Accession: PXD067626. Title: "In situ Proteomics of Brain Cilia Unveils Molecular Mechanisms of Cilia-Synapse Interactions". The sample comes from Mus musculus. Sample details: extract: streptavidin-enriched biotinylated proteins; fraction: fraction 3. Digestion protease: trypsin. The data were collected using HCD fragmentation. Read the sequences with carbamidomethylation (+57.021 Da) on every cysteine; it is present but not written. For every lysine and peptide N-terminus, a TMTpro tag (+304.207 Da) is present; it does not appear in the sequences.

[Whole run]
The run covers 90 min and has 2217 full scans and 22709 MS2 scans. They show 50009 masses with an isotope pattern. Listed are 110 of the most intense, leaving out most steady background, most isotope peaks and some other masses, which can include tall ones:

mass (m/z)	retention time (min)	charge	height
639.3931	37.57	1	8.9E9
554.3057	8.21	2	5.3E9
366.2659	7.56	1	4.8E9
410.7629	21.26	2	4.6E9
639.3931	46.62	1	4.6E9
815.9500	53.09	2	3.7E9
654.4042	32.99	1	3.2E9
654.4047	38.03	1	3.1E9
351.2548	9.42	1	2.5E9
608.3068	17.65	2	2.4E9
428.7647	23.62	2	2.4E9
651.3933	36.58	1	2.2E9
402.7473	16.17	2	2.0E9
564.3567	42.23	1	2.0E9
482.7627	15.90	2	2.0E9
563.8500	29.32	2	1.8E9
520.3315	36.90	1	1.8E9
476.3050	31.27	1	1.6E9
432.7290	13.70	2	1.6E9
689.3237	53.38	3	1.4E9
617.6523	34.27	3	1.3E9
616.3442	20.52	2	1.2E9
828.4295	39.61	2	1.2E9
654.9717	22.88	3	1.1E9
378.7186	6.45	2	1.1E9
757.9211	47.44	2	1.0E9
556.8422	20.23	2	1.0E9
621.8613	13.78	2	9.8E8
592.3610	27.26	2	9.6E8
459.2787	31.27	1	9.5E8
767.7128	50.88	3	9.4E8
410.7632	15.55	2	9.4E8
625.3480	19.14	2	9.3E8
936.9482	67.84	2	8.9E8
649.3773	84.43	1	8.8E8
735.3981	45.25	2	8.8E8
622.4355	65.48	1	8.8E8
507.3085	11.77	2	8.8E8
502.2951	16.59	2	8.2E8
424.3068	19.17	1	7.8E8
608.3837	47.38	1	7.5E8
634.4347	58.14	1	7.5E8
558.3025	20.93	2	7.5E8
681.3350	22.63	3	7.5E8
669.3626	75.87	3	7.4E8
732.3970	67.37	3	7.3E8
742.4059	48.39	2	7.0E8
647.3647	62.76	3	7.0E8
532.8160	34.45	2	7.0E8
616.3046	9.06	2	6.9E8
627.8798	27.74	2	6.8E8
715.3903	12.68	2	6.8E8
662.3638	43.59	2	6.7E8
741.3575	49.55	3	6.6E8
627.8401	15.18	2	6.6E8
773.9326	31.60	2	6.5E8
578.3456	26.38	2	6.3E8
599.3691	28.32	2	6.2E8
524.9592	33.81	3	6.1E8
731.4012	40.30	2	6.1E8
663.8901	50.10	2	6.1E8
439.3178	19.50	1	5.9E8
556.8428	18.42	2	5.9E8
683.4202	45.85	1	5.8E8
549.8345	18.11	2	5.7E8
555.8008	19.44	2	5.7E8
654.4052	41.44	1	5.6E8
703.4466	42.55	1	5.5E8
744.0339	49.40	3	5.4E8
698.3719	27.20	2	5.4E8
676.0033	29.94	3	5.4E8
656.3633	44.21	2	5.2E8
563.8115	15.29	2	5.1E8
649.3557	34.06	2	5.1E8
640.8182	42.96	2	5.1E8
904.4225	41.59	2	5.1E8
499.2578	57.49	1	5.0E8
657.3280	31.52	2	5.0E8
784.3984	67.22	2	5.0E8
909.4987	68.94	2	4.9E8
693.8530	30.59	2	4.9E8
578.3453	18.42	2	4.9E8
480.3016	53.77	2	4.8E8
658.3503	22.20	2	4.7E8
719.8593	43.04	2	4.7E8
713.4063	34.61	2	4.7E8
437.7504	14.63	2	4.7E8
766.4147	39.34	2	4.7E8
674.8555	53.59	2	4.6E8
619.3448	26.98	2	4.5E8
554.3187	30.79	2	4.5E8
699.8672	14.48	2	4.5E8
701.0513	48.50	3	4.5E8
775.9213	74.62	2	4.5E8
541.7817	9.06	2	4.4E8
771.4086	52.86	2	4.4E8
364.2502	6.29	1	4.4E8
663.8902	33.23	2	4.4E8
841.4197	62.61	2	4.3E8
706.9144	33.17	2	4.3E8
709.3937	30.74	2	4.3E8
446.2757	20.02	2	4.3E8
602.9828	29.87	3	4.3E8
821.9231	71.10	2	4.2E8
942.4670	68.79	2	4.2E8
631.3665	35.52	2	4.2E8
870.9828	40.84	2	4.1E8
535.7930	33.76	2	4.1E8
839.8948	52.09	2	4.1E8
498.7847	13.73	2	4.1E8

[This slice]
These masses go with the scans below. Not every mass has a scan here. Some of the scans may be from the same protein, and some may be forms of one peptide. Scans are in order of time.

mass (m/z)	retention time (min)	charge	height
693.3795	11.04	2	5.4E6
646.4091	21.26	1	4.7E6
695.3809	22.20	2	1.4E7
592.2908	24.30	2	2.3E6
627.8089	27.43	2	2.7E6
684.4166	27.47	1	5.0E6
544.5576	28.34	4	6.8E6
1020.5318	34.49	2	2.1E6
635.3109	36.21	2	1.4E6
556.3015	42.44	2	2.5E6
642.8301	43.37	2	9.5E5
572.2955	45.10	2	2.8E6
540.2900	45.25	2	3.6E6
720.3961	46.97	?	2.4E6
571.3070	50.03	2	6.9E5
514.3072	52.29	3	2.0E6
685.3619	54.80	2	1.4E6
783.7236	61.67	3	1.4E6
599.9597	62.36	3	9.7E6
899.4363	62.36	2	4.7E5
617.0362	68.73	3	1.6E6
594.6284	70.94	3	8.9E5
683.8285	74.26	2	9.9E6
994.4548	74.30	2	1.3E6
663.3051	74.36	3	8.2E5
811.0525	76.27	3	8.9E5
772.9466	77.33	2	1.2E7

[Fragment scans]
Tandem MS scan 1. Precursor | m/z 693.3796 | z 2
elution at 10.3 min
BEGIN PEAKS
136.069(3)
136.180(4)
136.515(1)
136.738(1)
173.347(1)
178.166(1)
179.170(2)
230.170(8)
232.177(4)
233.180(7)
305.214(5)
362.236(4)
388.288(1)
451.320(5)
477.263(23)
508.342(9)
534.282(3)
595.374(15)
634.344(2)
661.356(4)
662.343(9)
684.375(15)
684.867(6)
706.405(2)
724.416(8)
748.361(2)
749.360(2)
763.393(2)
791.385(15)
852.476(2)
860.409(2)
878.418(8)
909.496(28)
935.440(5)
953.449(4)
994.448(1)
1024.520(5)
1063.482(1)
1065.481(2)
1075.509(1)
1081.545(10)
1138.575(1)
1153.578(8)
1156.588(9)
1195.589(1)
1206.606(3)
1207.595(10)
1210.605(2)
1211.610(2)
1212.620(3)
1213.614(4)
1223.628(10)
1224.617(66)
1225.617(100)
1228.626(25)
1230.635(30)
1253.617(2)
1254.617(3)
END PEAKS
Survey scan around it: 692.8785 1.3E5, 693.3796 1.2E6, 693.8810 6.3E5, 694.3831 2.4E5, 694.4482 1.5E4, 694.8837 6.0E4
Sequences that fit: {"GN(+0.98)GQESGK": "99%"}
Ion assignments: intact tag 305.214, b1 362.236, y1 451.320, b2 477.263, y2 508.342, b3 534.282, y3 595.374, a4 634.344, b4 662.343, precursor-H2O^2 684.375, precursor-NH3^2 684.867, y4-H2O 706.405, y4 724.416, a5 763.393, b5 791.385, y5 852.476, b6-H2O 860.409, b6 878.418, y6 909.496, b7 935.440, y7 1024.520

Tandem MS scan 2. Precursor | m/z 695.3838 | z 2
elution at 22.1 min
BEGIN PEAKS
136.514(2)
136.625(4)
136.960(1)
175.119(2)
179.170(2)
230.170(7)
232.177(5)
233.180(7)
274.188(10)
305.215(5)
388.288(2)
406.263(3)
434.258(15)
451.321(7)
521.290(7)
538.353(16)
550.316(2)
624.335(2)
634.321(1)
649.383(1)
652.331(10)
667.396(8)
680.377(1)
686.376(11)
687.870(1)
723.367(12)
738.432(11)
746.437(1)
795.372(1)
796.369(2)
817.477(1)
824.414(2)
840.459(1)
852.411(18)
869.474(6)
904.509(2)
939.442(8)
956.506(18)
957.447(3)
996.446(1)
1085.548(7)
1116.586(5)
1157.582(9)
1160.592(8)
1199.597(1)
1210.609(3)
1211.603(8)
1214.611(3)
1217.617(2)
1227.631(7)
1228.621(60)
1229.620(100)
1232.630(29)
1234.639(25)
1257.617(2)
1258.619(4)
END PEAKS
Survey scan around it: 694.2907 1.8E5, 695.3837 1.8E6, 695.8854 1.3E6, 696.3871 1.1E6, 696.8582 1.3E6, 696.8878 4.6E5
Sequences that fit: {"ESMAESK": "99%"}
Ion assignments: intact tag 305.215, a1 406.263, b1 434.258, y1 451.321, b2 521.290, y2 538.353, a3 624.335, b3-H2O 634.321, y3-H2O 649.383, b3 652.331, y3 667.396, precursor-H2O^2 686.376, b4 723.367, y4 738.432, a5 824.414, b5 852.411, y5 869.474, b6 939.442, y6 956.506

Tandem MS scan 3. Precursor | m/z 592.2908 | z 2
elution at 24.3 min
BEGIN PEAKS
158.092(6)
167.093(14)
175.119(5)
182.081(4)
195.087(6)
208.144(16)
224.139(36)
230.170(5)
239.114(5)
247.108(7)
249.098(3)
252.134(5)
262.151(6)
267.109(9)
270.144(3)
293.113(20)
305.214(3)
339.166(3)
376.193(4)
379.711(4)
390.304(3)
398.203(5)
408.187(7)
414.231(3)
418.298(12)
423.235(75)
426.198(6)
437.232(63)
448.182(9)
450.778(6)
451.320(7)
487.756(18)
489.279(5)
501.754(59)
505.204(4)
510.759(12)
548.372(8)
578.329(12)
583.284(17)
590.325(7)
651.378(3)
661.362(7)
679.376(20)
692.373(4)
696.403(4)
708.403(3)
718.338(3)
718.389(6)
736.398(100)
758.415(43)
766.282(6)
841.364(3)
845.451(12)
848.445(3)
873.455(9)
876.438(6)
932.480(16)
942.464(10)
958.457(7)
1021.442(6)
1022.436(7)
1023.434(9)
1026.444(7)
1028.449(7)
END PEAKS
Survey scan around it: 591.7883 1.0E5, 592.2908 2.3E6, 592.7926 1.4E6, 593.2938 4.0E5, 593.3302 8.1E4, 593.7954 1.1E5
Sequences that fit: {"LCTGHEY": "98%"}
Ion assignments: int GH-CO 167.093, y1 182.081, int GH 195.087, int HE-CO 239.114, int HE-H2O 249.098, int HE 267.109, y2-H2O 293.113, intact tag 305.214, a1 390.304, b1 418.298, b5^2 437.232, y3 448.182, b6^2 501.754, y4 505.204, b2 578.329, precursor-H2O^2 583.284, a3 651.378, b3-H2O 661.362, b3 679.376, a4 708.403, b4-H2O 718.389, b4 736.398, y6 766.282, b5 873.455

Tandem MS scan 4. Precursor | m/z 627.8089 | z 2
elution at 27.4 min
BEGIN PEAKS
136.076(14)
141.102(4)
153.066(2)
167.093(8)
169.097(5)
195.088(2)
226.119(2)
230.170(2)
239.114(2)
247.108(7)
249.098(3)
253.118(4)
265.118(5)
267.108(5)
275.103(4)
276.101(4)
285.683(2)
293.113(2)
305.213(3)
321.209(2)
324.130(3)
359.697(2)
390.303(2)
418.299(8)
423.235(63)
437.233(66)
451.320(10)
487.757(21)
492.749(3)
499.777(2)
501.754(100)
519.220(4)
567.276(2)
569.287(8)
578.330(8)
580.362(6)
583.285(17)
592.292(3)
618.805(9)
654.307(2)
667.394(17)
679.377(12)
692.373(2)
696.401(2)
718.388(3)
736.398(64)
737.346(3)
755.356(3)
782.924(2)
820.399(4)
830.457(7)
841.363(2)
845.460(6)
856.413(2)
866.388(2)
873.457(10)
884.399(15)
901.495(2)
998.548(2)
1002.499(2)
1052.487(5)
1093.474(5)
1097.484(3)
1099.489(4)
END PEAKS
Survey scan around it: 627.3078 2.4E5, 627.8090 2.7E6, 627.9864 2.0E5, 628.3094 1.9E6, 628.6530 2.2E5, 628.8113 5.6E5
Compared with scan 3, this peptide measures about 71.04 Da heavier. The peaks in common include that scan's b1, b2, b3, b4, b5, b5^2 and b6^2. Shifted by that mass: scan 3's y1 to 253.118 (y2 here), y3 to 519.220 (y4 here).
Sequences that fit: {"LCTGHEYA": "99%"}
Ion assignments: immonium Y 136.076, int GH-CO 167.093, int GH 195.088, int HE-CO 239.114, int HE-H2O 249.098, y2 253.118, int EY-CO 265.118, int HE 267.108, int EY-H2O 275.103, int EY 293.113, intact tag 305.213, int GHE 324.130, a1 390.303, b1 418.299, b5^2 437.233, b6-H2O^2 492.749, b6^2 501.754, y4 519.220, b2 578.330, b7^2 583.285, precursor-H2O^2 618.805, b3 679.377, b4-H2O 718.388, b4 736.398, a5 845.460, b5 873.457, b6 1002.499

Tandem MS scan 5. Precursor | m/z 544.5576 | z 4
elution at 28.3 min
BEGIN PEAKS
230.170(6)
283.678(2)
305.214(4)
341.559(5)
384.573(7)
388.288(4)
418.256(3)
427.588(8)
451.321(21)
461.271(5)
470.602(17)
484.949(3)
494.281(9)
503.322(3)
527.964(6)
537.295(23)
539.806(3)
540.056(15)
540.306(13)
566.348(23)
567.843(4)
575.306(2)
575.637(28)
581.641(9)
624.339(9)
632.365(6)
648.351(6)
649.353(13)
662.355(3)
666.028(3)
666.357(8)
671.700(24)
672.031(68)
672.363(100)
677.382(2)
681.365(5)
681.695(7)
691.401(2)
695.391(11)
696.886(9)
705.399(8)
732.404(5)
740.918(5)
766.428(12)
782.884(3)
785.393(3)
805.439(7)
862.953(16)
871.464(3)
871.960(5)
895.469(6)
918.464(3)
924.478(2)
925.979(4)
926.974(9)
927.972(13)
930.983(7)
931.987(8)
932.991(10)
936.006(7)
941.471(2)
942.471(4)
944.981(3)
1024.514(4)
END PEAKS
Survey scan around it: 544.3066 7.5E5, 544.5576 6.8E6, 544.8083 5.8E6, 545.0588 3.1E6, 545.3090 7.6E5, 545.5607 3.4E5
Sequences that fit: {"RKEEEEAEDK": "99%"}
Ion assignments: y2^2 283.678, intact tag 305.214, b3^3 341.559, b4^3 384.573, b5^3 427.588, y1 451.321, b6^3 470.602, b7^3 494.281, b3-NH3^2 503.322, b8^3 537.295, precursor-H2O^4 540.056, precursor-NH3^4 540.306, y2 566.348, b4-NH3^2 567.843, b9^3 575.637, b5-NH3^2 632.365, y3-H2O 677.382, y3 695.391, b6-NH3^2 696.886, b6^2 705.399, b7-NH3^2 732.404, b7^2 740.918, y4 766.428, b8^2 805.439, b9^2 862.953, y5 895.469, y6 1024.514

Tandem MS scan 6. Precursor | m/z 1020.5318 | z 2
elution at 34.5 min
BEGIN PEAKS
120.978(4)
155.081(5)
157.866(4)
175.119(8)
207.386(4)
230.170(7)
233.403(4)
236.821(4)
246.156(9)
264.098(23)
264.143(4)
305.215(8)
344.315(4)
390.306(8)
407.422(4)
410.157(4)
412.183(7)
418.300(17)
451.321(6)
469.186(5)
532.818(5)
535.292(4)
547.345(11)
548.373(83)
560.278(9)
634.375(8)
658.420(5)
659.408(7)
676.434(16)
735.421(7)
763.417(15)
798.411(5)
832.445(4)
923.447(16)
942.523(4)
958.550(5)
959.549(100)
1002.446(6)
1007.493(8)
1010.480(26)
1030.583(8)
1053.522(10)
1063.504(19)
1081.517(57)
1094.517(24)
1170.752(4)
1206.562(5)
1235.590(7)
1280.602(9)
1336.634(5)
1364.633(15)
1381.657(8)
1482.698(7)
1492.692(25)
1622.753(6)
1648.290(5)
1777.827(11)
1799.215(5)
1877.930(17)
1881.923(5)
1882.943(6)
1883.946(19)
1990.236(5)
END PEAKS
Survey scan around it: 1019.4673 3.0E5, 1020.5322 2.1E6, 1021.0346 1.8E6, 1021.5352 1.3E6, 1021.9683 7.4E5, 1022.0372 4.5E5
Sequences that fit: {"LESECSAPGEQPK": "99%"}
Ion assignments: int PG 155.081, intact tag 305.215, a1 390.306, int PGEQ 412.183, b1 418.300, y1 451.321, b2 547.345, y2 548.373, b3 634.375, y3-H2O 658.420, y3-NH3 659.408, y3 676.434, a4 735.421, b4 763.417, b5 923.447, y6-NH3 942.523, y6 959.549, b6 1010.480, y7 1030.583, a7 1053.522, b7-H2O 1063.504, b7 1081.517, b9 1235.590, a10 1336.634, b10 1364.633, b11 1492.692, y12 1622.753

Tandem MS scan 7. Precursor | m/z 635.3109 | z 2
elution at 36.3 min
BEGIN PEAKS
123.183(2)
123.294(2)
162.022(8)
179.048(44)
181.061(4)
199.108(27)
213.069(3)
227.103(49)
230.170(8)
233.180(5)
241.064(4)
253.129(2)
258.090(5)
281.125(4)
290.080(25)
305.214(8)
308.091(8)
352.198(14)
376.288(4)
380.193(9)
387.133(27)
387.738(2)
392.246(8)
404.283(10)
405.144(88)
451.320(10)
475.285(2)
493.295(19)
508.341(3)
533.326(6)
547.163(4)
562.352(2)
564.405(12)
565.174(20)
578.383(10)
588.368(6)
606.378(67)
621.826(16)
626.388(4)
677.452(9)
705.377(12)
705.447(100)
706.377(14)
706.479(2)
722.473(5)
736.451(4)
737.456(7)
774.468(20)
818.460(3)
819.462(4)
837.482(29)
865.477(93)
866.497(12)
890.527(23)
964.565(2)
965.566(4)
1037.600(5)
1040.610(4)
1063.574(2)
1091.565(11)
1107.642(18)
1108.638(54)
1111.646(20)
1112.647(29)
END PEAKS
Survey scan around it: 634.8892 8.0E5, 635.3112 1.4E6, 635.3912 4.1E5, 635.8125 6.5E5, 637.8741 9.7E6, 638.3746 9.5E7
Sequences that fit: {"STLVCPEC": "99%"}
Ion assignments: y1 179.048, int PE-CO 199.108, int PE 227.103, int CP 258.090, y2-H2O 290.080, intact tag 305.214, y2 308.091, y3-H2O 387.133, b1 392.246, y3 405.144, b2-H2O 475.285, b2 493.295, y4-H2O 547.163, y4 565.174, a3 578.383, b3-H2O 588.368, b3 606.378, a4 677.452, b4 705.447, a5 837.482, b5 865.477, a7 1063.574, b7 1091.565

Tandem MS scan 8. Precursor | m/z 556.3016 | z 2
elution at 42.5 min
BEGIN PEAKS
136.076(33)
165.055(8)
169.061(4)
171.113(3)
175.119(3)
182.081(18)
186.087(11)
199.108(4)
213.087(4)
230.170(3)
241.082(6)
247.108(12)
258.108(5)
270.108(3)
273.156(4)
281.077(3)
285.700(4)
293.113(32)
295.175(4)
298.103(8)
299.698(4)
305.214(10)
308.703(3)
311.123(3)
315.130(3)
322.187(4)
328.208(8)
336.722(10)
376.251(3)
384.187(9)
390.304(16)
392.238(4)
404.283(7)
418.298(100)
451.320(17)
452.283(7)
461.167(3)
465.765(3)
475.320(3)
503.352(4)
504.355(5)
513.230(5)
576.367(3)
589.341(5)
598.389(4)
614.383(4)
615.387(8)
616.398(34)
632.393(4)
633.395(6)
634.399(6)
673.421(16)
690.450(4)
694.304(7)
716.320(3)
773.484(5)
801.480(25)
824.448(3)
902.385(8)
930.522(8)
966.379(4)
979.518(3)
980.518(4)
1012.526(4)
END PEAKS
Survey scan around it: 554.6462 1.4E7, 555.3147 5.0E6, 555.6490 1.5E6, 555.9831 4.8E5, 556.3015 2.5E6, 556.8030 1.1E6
Sequences that fit: {"IPTGQEY": "95%"}
Ion assignments: immonium Y 136.076, int PT-CO 171.113, y1 182.081, int GQ 186.087, int PT 199.108, int QE 258.108, y2-H2O 293.113, intact tag 305.214, y2 311.123, int GQE 315.130, int PTGQ 384.187, a1 390.304, b1 418.298, int PTGQE 513.230, b3-H2O 598.389, b3 616.398, b4 673.421, y6 694.304, a5 773.484, b5 801.480, b6 930.522

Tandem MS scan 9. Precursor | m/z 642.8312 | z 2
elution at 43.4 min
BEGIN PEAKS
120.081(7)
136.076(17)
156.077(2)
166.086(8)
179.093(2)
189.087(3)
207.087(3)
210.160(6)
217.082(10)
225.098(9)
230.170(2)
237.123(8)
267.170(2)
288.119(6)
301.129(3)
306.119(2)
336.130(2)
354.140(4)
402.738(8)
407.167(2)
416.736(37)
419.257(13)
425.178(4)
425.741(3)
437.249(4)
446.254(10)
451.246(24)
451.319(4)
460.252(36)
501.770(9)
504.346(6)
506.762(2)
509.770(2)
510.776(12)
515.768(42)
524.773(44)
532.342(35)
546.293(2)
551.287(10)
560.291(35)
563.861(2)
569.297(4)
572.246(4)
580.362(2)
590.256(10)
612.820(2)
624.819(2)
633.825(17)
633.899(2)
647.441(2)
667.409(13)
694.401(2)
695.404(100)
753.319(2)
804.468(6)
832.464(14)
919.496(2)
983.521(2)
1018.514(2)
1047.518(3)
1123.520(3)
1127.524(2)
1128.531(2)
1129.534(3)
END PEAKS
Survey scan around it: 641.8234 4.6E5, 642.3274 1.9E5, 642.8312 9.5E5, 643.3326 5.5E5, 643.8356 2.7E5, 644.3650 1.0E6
Sequences that fit: {"NLYHSEAF": "99%"}
Ion assignments: immonium F 120.081, immonium Y 136.076, y1 166.086, int SE-CO 189.087, int HS-H2O 207.087, int SE 217.082, int HS 225.098, y2 237.123, int SEA 288.119, int YH 301.129, int HSE-H2O 336.130, int HSE 354.140, b4^2 416.736, b1 419.257, int HSEA 425.178, b5-H2O^2 451.246, b5^2 460.252, a2 504.346, b6-H2O^2 515.768, b6^2 524.773, b2 532.342, b7-H2O^2 551.287, b7^2 560.291, y5-H2O 572.246, y5 590.256, precursor-H2O^2 633.825, a3 667.409, b3 695.404, y6 753.319, a4 804.468, b4 832.464, b5 919.496

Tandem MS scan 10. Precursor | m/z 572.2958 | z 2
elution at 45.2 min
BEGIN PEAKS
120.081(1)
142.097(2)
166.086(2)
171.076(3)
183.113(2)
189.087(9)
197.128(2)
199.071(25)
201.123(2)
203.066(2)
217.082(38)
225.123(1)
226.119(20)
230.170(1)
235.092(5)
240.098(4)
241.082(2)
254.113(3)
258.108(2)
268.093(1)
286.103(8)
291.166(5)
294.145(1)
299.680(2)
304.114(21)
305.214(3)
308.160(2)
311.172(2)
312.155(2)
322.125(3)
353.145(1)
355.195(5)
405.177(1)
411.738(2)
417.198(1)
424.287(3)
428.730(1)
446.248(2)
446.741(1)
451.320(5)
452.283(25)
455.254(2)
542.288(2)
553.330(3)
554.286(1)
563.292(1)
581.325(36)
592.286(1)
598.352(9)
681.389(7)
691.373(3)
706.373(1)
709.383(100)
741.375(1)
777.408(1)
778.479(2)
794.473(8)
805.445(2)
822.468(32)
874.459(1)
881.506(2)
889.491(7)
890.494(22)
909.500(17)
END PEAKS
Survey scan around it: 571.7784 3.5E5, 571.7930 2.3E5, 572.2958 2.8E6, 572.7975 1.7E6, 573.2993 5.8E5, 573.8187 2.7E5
Sequences that fit: {"FEQLSES": "95%"}
Ion assignments: immonium F 120.081, int LS-H2O 183.113, int LS 201.123, y2-H2O 217.082, y2 235.092, int EQ-H2O 240.098, int EQ 258.108, y3-H2O 304.114, intact tag 305.214, y3 322.125, y4-H2O 417.198, a1 424.287, b1 452.283, a2 553.330, precursor-H2O^2 563.292, b2 581.325, a3 681.389, b3-H2O 691.373, b3 709.383, a4 794.473, b4-NH3 805.445, b4 822.468, a5 881.506, b5 909.500

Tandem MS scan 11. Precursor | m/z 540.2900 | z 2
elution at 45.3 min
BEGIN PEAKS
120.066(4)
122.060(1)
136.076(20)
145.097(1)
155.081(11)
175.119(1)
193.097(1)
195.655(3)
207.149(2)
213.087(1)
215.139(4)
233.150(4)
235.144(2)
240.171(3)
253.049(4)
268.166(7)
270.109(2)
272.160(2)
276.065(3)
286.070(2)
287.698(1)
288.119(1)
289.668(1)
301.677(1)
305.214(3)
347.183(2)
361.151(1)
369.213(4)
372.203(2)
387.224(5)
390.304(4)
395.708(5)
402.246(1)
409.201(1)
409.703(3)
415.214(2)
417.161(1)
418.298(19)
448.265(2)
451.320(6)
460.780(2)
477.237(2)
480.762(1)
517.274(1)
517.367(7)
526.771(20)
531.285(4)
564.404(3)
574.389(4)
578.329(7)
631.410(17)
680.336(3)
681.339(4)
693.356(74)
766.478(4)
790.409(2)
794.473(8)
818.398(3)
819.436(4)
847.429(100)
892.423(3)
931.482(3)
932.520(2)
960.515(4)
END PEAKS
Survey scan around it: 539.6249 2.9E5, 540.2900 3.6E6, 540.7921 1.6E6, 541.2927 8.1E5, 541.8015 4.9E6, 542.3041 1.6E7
Sequences that fit: {"ICDPGLT": "99%"}
Ion assignments: y1 120.066, int PG 155.081, int DP 213.087, y2-H2O 215.139, y2 233.150, int PGL 268.166, int DPG 270.109, y3-H2O 272.160, int CD 276.065, intact tag 305.214, y4-H2O 369.213, y4 387.224, a1 390.304, b1 418.298, precursor-H2O^2 531.285, b2 578.329, b3 693.356, b4 790.409, a5 819.436, b5 847.429, a6 932.520, b6 960.515

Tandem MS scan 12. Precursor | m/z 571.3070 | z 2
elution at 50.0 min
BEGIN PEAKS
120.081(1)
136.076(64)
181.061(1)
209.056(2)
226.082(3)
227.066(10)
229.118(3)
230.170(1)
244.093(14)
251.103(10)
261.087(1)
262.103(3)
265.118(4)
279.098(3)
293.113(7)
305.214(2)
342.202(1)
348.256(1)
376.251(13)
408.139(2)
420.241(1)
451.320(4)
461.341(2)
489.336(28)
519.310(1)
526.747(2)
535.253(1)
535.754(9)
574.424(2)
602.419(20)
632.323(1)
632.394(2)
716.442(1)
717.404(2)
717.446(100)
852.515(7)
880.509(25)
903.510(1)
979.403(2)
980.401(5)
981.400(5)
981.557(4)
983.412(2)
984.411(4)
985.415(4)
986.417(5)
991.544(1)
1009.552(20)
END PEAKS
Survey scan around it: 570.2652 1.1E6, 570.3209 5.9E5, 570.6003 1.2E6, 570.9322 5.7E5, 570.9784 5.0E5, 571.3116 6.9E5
Sequences that fit: {"ALIDYEN": "98%"}
Ion assignments: immonium Y 136.076, int ID 229.118, y2-H2O 244.093, int DY-CO 251.103, y2 262.103, int YE-CO 265.118, int DY 279.098, int YE 293.113, intact tag 305.214, int LID 342.202, a1 348.256, b1 376.251, y3-NH3 408.139, a2 461.341, b2 489.336, a3 574.424, b3 602.419, b4 717.446, a5 852.515, b5 880.509, a6 981.557, b6-H2O 991.544, b6 1009.552

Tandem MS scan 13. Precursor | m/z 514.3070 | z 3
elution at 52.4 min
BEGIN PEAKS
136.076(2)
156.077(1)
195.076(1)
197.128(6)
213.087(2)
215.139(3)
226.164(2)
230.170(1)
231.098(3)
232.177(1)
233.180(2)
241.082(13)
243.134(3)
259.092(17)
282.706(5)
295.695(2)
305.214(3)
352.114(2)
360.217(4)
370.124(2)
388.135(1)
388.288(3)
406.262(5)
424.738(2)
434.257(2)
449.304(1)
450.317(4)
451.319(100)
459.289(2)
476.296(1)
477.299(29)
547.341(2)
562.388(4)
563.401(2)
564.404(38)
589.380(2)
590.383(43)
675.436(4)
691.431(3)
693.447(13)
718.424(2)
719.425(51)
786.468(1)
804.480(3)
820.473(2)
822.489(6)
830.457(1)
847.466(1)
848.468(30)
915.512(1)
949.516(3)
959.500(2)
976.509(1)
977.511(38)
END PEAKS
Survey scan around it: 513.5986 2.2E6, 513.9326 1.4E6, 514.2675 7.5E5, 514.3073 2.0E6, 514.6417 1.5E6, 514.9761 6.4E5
Sequences that fit: {"TALEEEIK": "99%"}
Ion assignments: int LE-CO 215.139, y1^2 226.164, int EE-CO 231.098, int EE-H2O 241.082, int LE 243.134, int EE 259.092, y2^2 282.706, intact tag 305.214, int EEE-H2O 370.124, int EEE 388.135, b1 406.262, a2 449.304, y1 451.319, b2-H2O 459.289, b2 477.299, a3 562.388, y2 564.404, b3 590.383, y3-H2O 675.436, a4 691.431, y3 693.447, b4 719.425, y4-H2O 804.480, a5 820.473, y4 822.489, b5-H2O 830.457, b5 848.468, a6 949.516, b6-H2O 959.500, b6 977.511

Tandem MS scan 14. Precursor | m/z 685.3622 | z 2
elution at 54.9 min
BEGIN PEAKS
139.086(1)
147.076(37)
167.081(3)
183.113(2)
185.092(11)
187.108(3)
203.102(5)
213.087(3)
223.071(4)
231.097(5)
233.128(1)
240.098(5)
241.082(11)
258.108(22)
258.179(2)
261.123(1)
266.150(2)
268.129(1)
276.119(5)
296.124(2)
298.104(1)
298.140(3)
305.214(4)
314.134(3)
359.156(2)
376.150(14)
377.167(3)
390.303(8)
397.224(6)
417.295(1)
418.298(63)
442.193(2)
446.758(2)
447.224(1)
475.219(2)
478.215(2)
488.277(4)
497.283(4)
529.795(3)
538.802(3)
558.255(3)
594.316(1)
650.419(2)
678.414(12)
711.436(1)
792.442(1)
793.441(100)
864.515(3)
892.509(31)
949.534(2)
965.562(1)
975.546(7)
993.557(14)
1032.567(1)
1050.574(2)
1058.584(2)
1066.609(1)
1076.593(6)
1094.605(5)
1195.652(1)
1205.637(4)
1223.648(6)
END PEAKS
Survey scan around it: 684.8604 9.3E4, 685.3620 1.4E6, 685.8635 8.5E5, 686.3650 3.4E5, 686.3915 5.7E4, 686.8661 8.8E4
Sequences that fit: {"LPYDVTTEQ": "99%"}
Ion assignments: y1 147.076, int TT-H2O 185.092, int TT 203.102, int TE-H2O 213.087, int TE 231.097, int PY-CO 233.128, y2-H2O 258.108, int PY 261.123, y2 276.119, intact tag 305.214, y3-H2O 359.156, int PYD 376.150, y3 377.167, a1 390.303, b1 418.298, int PYDV 475.219, y4 478.215, a3 650.419, b3 678.414, b4 793.441, a5 864.515, b5 892.509, a6 965.562, b6-H2O 975.546, b6 993.557, a7 1066.609, b7-H2O 1076.593, b7 1094.605, a8 1195.652, b8-H2O 1205.637, b8 1223.648

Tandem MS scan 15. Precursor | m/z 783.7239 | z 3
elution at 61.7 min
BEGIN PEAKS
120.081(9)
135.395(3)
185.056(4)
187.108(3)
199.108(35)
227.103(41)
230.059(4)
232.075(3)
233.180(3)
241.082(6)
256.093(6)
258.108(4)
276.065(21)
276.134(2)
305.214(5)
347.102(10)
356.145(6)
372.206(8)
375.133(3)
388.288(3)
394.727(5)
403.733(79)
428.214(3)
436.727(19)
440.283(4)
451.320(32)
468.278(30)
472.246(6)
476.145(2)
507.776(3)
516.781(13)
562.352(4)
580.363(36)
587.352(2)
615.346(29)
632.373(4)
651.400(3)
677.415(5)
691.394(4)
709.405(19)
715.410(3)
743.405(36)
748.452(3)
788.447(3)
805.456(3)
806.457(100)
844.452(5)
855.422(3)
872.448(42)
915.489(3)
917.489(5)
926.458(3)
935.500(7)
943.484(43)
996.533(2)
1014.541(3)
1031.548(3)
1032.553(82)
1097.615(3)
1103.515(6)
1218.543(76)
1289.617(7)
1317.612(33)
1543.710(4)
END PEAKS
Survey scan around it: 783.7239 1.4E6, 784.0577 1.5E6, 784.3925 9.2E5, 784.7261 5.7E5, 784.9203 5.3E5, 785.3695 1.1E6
Sequences that fit: {"YFQEACDVPEPEEK": "99%"}
Ion assignments: immonium F 120.081, int PE-CO 199.108, int PE 227.103, int AC 232.075, int QE 258.108, int CD 276.065, int FQ 276.134, intact tag 305.214, int ACD 347.102, int EPE 356.145, int CDV 375.133, y4-H2O^2 394.727, y4^2 403.733, a1 440.283, y1 451.320, b1 468.278, int EACD 476.145, y6-H2O^2 507.776, y6^2 516.781, y2-H2O 562.352, y2 580.363, a2 587.352, b2 615.346, y3-H2O 691.394, y3 709.405, a3 715.410, b3 743.405, y4-H2O 788.447, y4 806.457, a4 844.452, b4-NH3 855.422, b4 872.448, a5 915.489, y5-H2O 917.489, b5-NH3 926.458, y5 935.500, b5 943.484, y6-H2O 1014.541, y6 1032.553, b6 1103.515, b7 1218.543, a8 1289.617, b8 1317.612, b10 1543.710

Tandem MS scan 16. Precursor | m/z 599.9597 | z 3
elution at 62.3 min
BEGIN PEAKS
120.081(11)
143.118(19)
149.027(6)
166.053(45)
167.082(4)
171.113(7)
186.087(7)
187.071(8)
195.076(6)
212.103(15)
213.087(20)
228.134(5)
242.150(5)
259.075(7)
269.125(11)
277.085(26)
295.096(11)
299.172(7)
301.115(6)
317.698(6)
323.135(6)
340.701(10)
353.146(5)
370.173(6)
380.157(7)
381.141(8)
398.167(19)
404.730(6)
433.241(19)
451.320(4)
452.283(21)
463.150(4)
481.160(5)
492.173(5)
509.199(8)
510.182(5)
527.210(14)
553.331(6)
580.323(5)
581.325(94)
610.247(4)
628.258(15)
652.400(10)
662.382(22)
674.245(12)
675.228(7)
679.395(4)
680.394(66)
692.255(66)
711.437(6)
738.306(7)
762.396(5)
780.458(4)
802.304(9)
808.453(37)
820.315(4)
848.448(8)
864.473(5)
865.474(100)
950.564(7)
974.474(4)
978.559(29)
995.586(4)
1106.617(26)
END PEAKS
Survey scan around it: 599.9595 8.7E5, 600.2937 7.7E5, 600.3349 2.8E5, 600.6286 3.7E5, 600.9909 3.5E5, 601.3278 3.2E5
Sequences that fit: {"FEVQGLQPNGEEM(+15.99)": "99%"}
Ion assignments: immonium F 120.081, int GL-CO 143.118, y1 166.053, int GL 171.113, int QG 186.087, int GE 187.071, int PN 212.103, int VQ 228.134, int LQ 242.150, int PNG 269.125, y2-H2O 277.085, y2 295.096, int QGL 299.172, int NGE 301.115, int PNGE 398.167, b1 452.283, y4-H2O 463.150, y4 481.160, int PNGEE 527.210, a2 553.331, b2 581.325, y6-CH4SO 628.258, a3 652.400, b3-H2O 662.382, y6-H2O 674.245, y6-NH3 675.228, b3 680.394, y6 692.255, a4 780.458, y7-H2O 802.304, b4 808.453, y7 820.315, b5-NH3 848.448, b5 865.474, a6 950.564, b6 978.559, b7 1106.617

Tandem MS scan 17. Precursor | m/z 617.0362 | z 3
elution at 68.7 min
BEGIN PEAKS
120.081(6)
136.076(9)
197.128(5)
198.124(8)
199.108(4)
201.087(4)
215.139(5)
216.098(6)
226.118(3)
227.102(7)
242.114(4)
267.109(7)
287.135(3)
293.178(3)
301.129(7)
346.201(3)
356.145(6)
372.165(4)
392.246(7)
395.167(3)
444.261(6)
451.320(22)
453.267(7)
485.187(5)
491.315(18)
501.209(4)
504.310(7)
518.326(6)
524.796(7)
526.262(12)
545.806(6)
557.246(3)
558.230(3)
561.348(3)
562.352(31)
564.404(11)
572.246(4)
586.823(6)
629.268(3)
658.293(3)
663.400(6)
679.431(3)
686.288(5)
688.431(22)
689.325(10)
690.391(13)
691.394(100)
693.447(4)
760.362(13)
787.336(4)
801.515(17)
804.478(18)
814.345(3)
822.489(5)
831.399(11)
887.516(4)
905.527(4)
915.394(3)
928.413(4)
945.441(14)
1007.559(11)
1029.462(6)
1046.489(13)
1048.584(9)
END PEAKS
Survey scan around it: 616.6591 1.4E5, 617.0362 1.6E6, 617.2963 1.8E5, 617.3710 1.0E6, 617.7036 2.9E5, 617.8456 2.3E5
Sequences that fit: {"AAAVALPEEELK": "99%"}
Ion assignments: int PEE 356.145, y1 451.320, int PEEE 485.187, b3 518.326, y6^2 524.796, y2 564.404, b5 688.431, y3 693.447, b6 801.515, y4-H2O 804.478, y4 822.489, y6 1048.584

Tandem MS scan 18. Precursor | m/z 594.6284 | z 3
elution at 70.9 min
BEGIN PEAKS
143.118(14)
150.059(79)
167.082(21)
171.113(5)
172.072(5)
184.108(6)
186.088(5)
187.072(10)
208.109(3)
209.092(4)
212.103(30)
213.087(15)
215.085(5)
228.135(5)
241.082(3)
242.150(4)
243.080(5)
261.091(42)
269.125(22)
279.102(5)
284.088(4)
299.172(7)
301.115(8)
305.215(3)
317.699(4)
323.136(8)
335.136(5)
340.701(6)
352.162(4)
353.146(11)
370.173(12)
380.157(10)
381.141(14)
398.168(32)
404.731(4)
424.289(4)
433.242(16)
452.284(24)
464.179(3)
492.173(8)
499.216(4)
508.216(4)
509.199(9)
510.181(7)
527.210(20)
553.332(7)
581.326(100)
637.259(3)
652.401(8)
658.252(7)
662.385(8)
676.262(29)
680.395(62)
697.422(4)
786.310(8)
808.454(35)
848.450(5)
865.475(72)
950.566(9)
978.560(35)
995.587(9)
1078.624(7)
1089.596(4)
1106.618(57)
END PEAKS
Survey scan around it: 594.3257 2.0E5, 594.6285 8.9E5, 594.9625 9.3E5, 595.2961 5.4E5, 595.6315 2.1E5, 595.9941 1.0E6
Against scan 16, the neutral mass is about 15.99 Da lighter. The peaks in common include that scan's b1, b2, b3, b4, b5, b6 and b7. Moved by the same mass: scan 16's y1 to 150.059, y2 to 279.102, y6 to 676.262.
Sequences that fit: {"FEVQGLQPNGEEM": "99%"}
Ion assignments: int GL-CO 143.118, y1 150.059, int GL 171.113, int NG 172.072, int PN-CO 184.108, int QG 186.088, int GE 187.072, int PN 212.103, int VQ 228.135, int LQ 242.150, y2-H2O 261.091, int PNG 269.125, y2 279.102, int QGL 299.172, int NGE 301.115, intact tag 305.215, int PNGE 398.168, a1 424.289, b1 452.284, int PNGEE 527.210, a2 553.332, b2 581.326, a3 652.401, y6-H2O 658.252, b3-H2O 662.385, y6 676.262, b3 680.395, y7-H2O 786.310, b4 808.454, b5-NH3 848.450, b5 865.475, a6 950.566, b6 978.560, a7 1078.624, b7-NH3 1089.596, b7 1106.618

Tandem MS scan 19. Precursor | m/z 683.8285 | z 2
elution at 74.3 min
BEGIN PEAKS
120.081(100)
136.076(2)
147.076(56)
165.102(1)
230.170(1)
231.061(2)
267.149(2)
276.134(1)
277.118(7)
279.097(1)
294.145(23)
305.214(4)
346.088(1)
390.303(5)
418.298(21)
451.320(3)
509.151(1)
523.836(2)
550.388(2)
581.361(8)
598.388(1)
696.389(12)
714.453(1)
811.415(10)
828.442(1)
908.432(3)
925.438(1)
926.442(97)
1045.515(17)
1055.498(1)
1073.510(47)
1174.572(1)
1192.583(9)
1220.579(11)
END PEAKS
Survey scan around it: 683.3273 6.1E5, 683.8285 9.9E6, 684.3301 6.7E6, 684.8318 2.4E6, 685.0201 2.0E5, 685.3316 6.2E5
Sequences that fit: {"IYDDDFFQ": "99%"}
Ion assignments: immonium F 120.081, immonium Y 136.076, y1 147.076, int DD 231.061, y2-H2O 276.134, y2-NH3 277.118, int YD 279.097, y2 294.145, intact tag 305.214, int DDD 346.088, a1 390.303, b1 418.298, int YDDD 509.151, b2 581.361, b3 696.389, b4 811.415, b5-H2O 908.432, b5 926.442, a6 1045.515, b6-H2O 1055.498, b6 1073.510, a7 1192.583, b7 1220.579

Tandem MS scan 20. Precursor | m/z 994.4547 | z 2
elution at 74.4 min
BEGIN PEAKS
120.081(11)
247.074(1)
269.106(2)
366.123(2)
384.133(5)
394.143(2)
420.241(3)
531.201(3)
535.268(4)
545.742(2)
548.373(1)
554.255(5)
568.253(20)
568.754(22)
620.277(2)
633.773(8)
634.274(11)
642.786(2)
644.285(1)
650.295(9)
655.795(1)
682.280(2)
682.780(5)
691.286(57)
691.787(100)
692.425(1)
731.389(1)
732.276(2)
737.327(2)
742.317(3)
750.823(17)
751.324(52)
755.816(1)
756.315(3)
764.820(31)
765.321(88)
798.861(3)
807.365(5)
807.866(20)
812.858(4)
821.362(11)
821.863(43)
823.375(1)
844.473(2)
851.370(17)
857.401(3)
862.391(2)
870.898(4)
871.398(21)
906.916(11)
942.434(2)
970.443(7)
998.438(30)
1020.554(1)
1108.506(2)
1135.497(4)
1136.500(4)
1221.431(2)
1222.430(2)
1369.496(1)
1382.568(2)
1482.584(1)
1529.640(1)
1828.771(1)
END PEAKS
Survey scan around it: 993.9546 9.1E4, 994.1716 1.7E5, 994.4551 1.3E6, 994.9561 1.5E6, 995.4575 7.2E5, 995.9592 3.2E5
Sequences that fit: {"DDDSNFHMDFIVAAS": "99%"}
Ion assignments: immonium F 120.081, int HMD 384.133, int MDF 394.143, b1 420.241, int FHMD 531.201, b2 535.268, b7^2 568.253, b7^2 iso1 568.754, b8^2 633.773, b8^2 iso1 634.274, b3 650.295, b9-H2O^2 682.280, b9-NH3^2 682.780, b9^2 691.286, b4 737.327, b10-H2O^2 755.816, b10^2 764.820, b11^2 821.362, a5 823.375, b5 851.370, b12-NH3^2 862.391, b12^2 870.898, a6 970.443, b6 998.438, b7 1135.497, b7 iso1 1136.500

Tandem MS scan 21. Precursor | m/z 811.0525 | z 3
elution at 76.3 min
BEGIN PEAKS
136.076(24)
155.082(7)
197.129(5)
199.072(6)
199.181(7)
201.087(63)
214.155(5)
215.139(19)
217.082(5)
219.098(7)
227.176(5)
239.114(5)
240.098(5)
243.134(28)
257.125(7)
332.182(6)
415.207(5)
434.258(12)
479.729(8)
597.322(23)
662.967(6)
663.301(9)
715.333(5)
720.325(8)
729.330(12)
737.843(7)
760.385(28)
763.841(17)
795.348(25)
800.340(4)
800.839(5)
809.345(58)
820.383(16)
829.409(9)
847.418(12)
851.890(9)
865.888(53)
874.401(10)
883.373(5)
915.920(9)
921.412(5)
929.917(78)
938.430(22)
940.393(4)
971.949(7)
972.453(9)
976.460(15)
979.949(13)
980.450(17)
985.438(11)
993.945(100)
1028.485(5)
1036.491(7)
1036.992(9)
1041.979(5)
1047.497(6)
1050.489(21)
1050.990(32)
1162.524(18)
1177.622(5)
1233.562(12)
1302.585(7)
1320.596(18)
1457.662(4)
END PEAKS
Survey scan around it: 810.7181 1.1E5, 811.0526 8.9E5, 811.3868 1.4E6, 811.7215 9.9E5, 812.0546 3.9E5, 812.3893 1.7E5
Sequences that fit: {"EYYSEADASHCIQQILEA": "99%"}
Ion assignments: immonium Y 136.076, int SE-H2O 199.072, int IL-CO 199.181, y2-H2O 201.087, int LE-CO 215.139, int SE 217.082, y2 219.098, int IL 227.176, int LE 243.134, int QQ 257.125, y3 332.182, b1 434.258, b2 597.322, b10-H2O^2 720.325, b10^2 729.330, b3 760.385, b11-H2O^2 800.340, b11-H2O^2 iso1 800.839, b11^2 809.345, b4-H2O 829.409, b4 847.418, b12^2 865.888, b13-NH3^2 921.412, b13^2 929.917, b5 976.460, b14-NH3^2 985.438, b14^2 993.945, b15-NH3^2 1041.979, b6 1047.497, b15^2 1050.489, b15^2 iso1 1050.990, b7 1162.524, b8 1233.562, b9-H2O 1302.585, b9 1320.596, b10 1457.662

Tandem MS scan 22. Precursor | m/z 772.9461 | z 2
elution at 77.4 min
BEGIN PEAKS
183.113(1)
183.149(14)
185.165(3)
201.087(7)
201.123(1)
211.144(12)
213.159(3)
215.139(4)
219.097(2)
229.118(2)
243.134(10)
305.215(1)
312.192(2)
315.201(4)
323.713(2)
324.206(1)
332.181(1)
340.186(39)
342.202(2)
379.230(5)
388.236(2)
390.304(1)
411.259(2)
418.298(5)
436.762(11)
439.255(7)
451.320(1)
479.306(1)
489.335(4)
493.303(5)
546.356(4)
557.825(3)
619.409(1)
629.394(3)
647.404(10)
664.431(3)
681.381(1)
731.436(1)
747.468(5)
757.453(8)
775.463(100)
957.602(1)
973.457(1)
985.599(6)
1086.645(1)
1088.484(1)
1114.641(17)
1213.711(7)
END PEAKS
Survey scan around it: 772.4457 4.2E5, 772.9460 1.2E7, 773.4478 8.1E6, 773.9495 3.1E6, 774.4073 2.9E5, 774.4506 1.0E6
Sequences that fit: {"LAGTQPLEVLEA": "99%"}
Ion assignments: int PL-CO 183.149, int VL-CO 185.165, y2-H2O 201.087, int EV-CO 201.123, int PL 211.144, int VL 213.159, int LE-CO 215.139, y2 219.097, int EV 229.118, int LE 243.134, intact tag 305.215, y3 332.181, int PLE 340.186, int LEV 342.202, a1 390.304, b1 418.298, int PLEV 439.255, b2 489.335, b3 546.356, a4 619.409, b4-H2O 629.394, b4 647.404, int PLEVLE 681.381, a5 747.468, b5-H2O 757.453, b5 775.463, a7 957.602, b7 985.599, a8 1086.645, b8 1114.641, b9 1213.711

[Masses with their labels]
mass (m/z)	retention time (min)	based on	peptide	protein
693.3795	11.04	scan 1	GN(+0.98)GQESGK	Rab3gap1
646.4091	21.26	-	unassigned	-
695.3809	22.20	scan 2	ESMAESK	Oga
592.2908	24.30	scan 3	LCTGHEY	Camk2b
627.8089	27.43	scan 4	LCTGHEYA	Camk2b
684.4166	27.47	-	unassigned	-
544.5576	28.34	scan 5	RKEEEEAEDK	Calr
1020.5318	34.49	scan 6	LESECSAPGEQPK	Slc4a10 (or a close relative)
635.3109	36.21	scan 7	STLVCPEC	Usp4 (or a close relative)
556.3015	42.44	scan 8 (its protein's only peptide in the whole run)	IPTGQEY	Camk2d (rests on one peptide)
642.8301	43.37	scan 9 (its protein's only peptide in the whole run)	NLYHSEAF	SERPINA1 of Bos taurus, a contaminant (rests on one peptide)
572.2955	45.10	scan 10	FEQLSES	Snx5
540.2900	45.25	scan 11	ICDPGLT	Camk2b (or a close relative)
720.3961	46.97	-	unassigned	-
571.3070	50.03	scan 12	ALIDYEN	Snx5
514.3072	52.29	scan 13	TALEEEIK	Iqgap2
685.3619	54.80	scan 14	LPYDVTTEQ	Iqgap2
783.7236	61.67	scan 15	YFQEACDVPEPEEK	Iqgap2
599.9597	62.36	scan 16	FEVQGLQPNGEEM(+15.99)	Uba1
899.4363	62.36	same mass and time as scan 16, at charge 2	FEVQGLQPNGEEM(+15.99)	Uba1
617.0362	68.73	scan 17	AAAVALPEEELK	Rab3gap1
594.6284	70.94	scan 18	FEVQGLQPNGEEM	Uba1
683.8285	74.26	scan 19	IYDDDFFQ	Uba1
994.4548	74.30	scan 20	DDDSNFHMDFIVAAS	Uba1 (or a close relative)
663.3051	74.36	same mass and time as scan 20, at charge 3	DDDSNFHMDFIVAAS	Uba1 (or a close relative)
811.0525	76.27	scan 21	EYYSEADASHCIQQILEA	Camk2b (or a close relative)
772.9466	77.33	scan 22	LAGTQPLEVLEA	Uba1 (or a close relative)

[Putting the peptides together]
- Scans 1 and 17: 2 peptides of Rab3 GTPase-activating protein catalytic subunit (Rab3gap1, Q80UJ7). These scans cover residues 597-604 and 904-915 of its 981 residues.
- Scans 3, 4, 11 and 21: 4 peptides of Calcium/calmodulin-dependent protein kinase type II subunit beta (Camk2b, P28652). These scans cover residues 34-41, 106-123 and 436-442 of its 542 residues. 2 of the peptides could also come from a close relative.
- Scans 10 and 12: 2 peptides of Sorting nexin-5 (Snx5, Q9D8U8). These scans cover residues 315-321 and 350-356 of its 404 residues.
- Scans 13, 14 and 15: 3 peptides of Ras GTPase-activating-like protein IQGAP2 (Iqgap2, Q3UQ44). These scans cover residues 941-948, 1025-1033 and 1178-1191 of its 1575 residues.
- Scans 16, 18, 19, 20 and 22: 4 peptides of Ubiquitin-like modifier-activating enzyme 1 (Uba1, Q02053). These scans cover residues 559-566, 679-690, 852-866 and 958-970 of its 1058 residues. 2 of the peptides could also come from a close relative.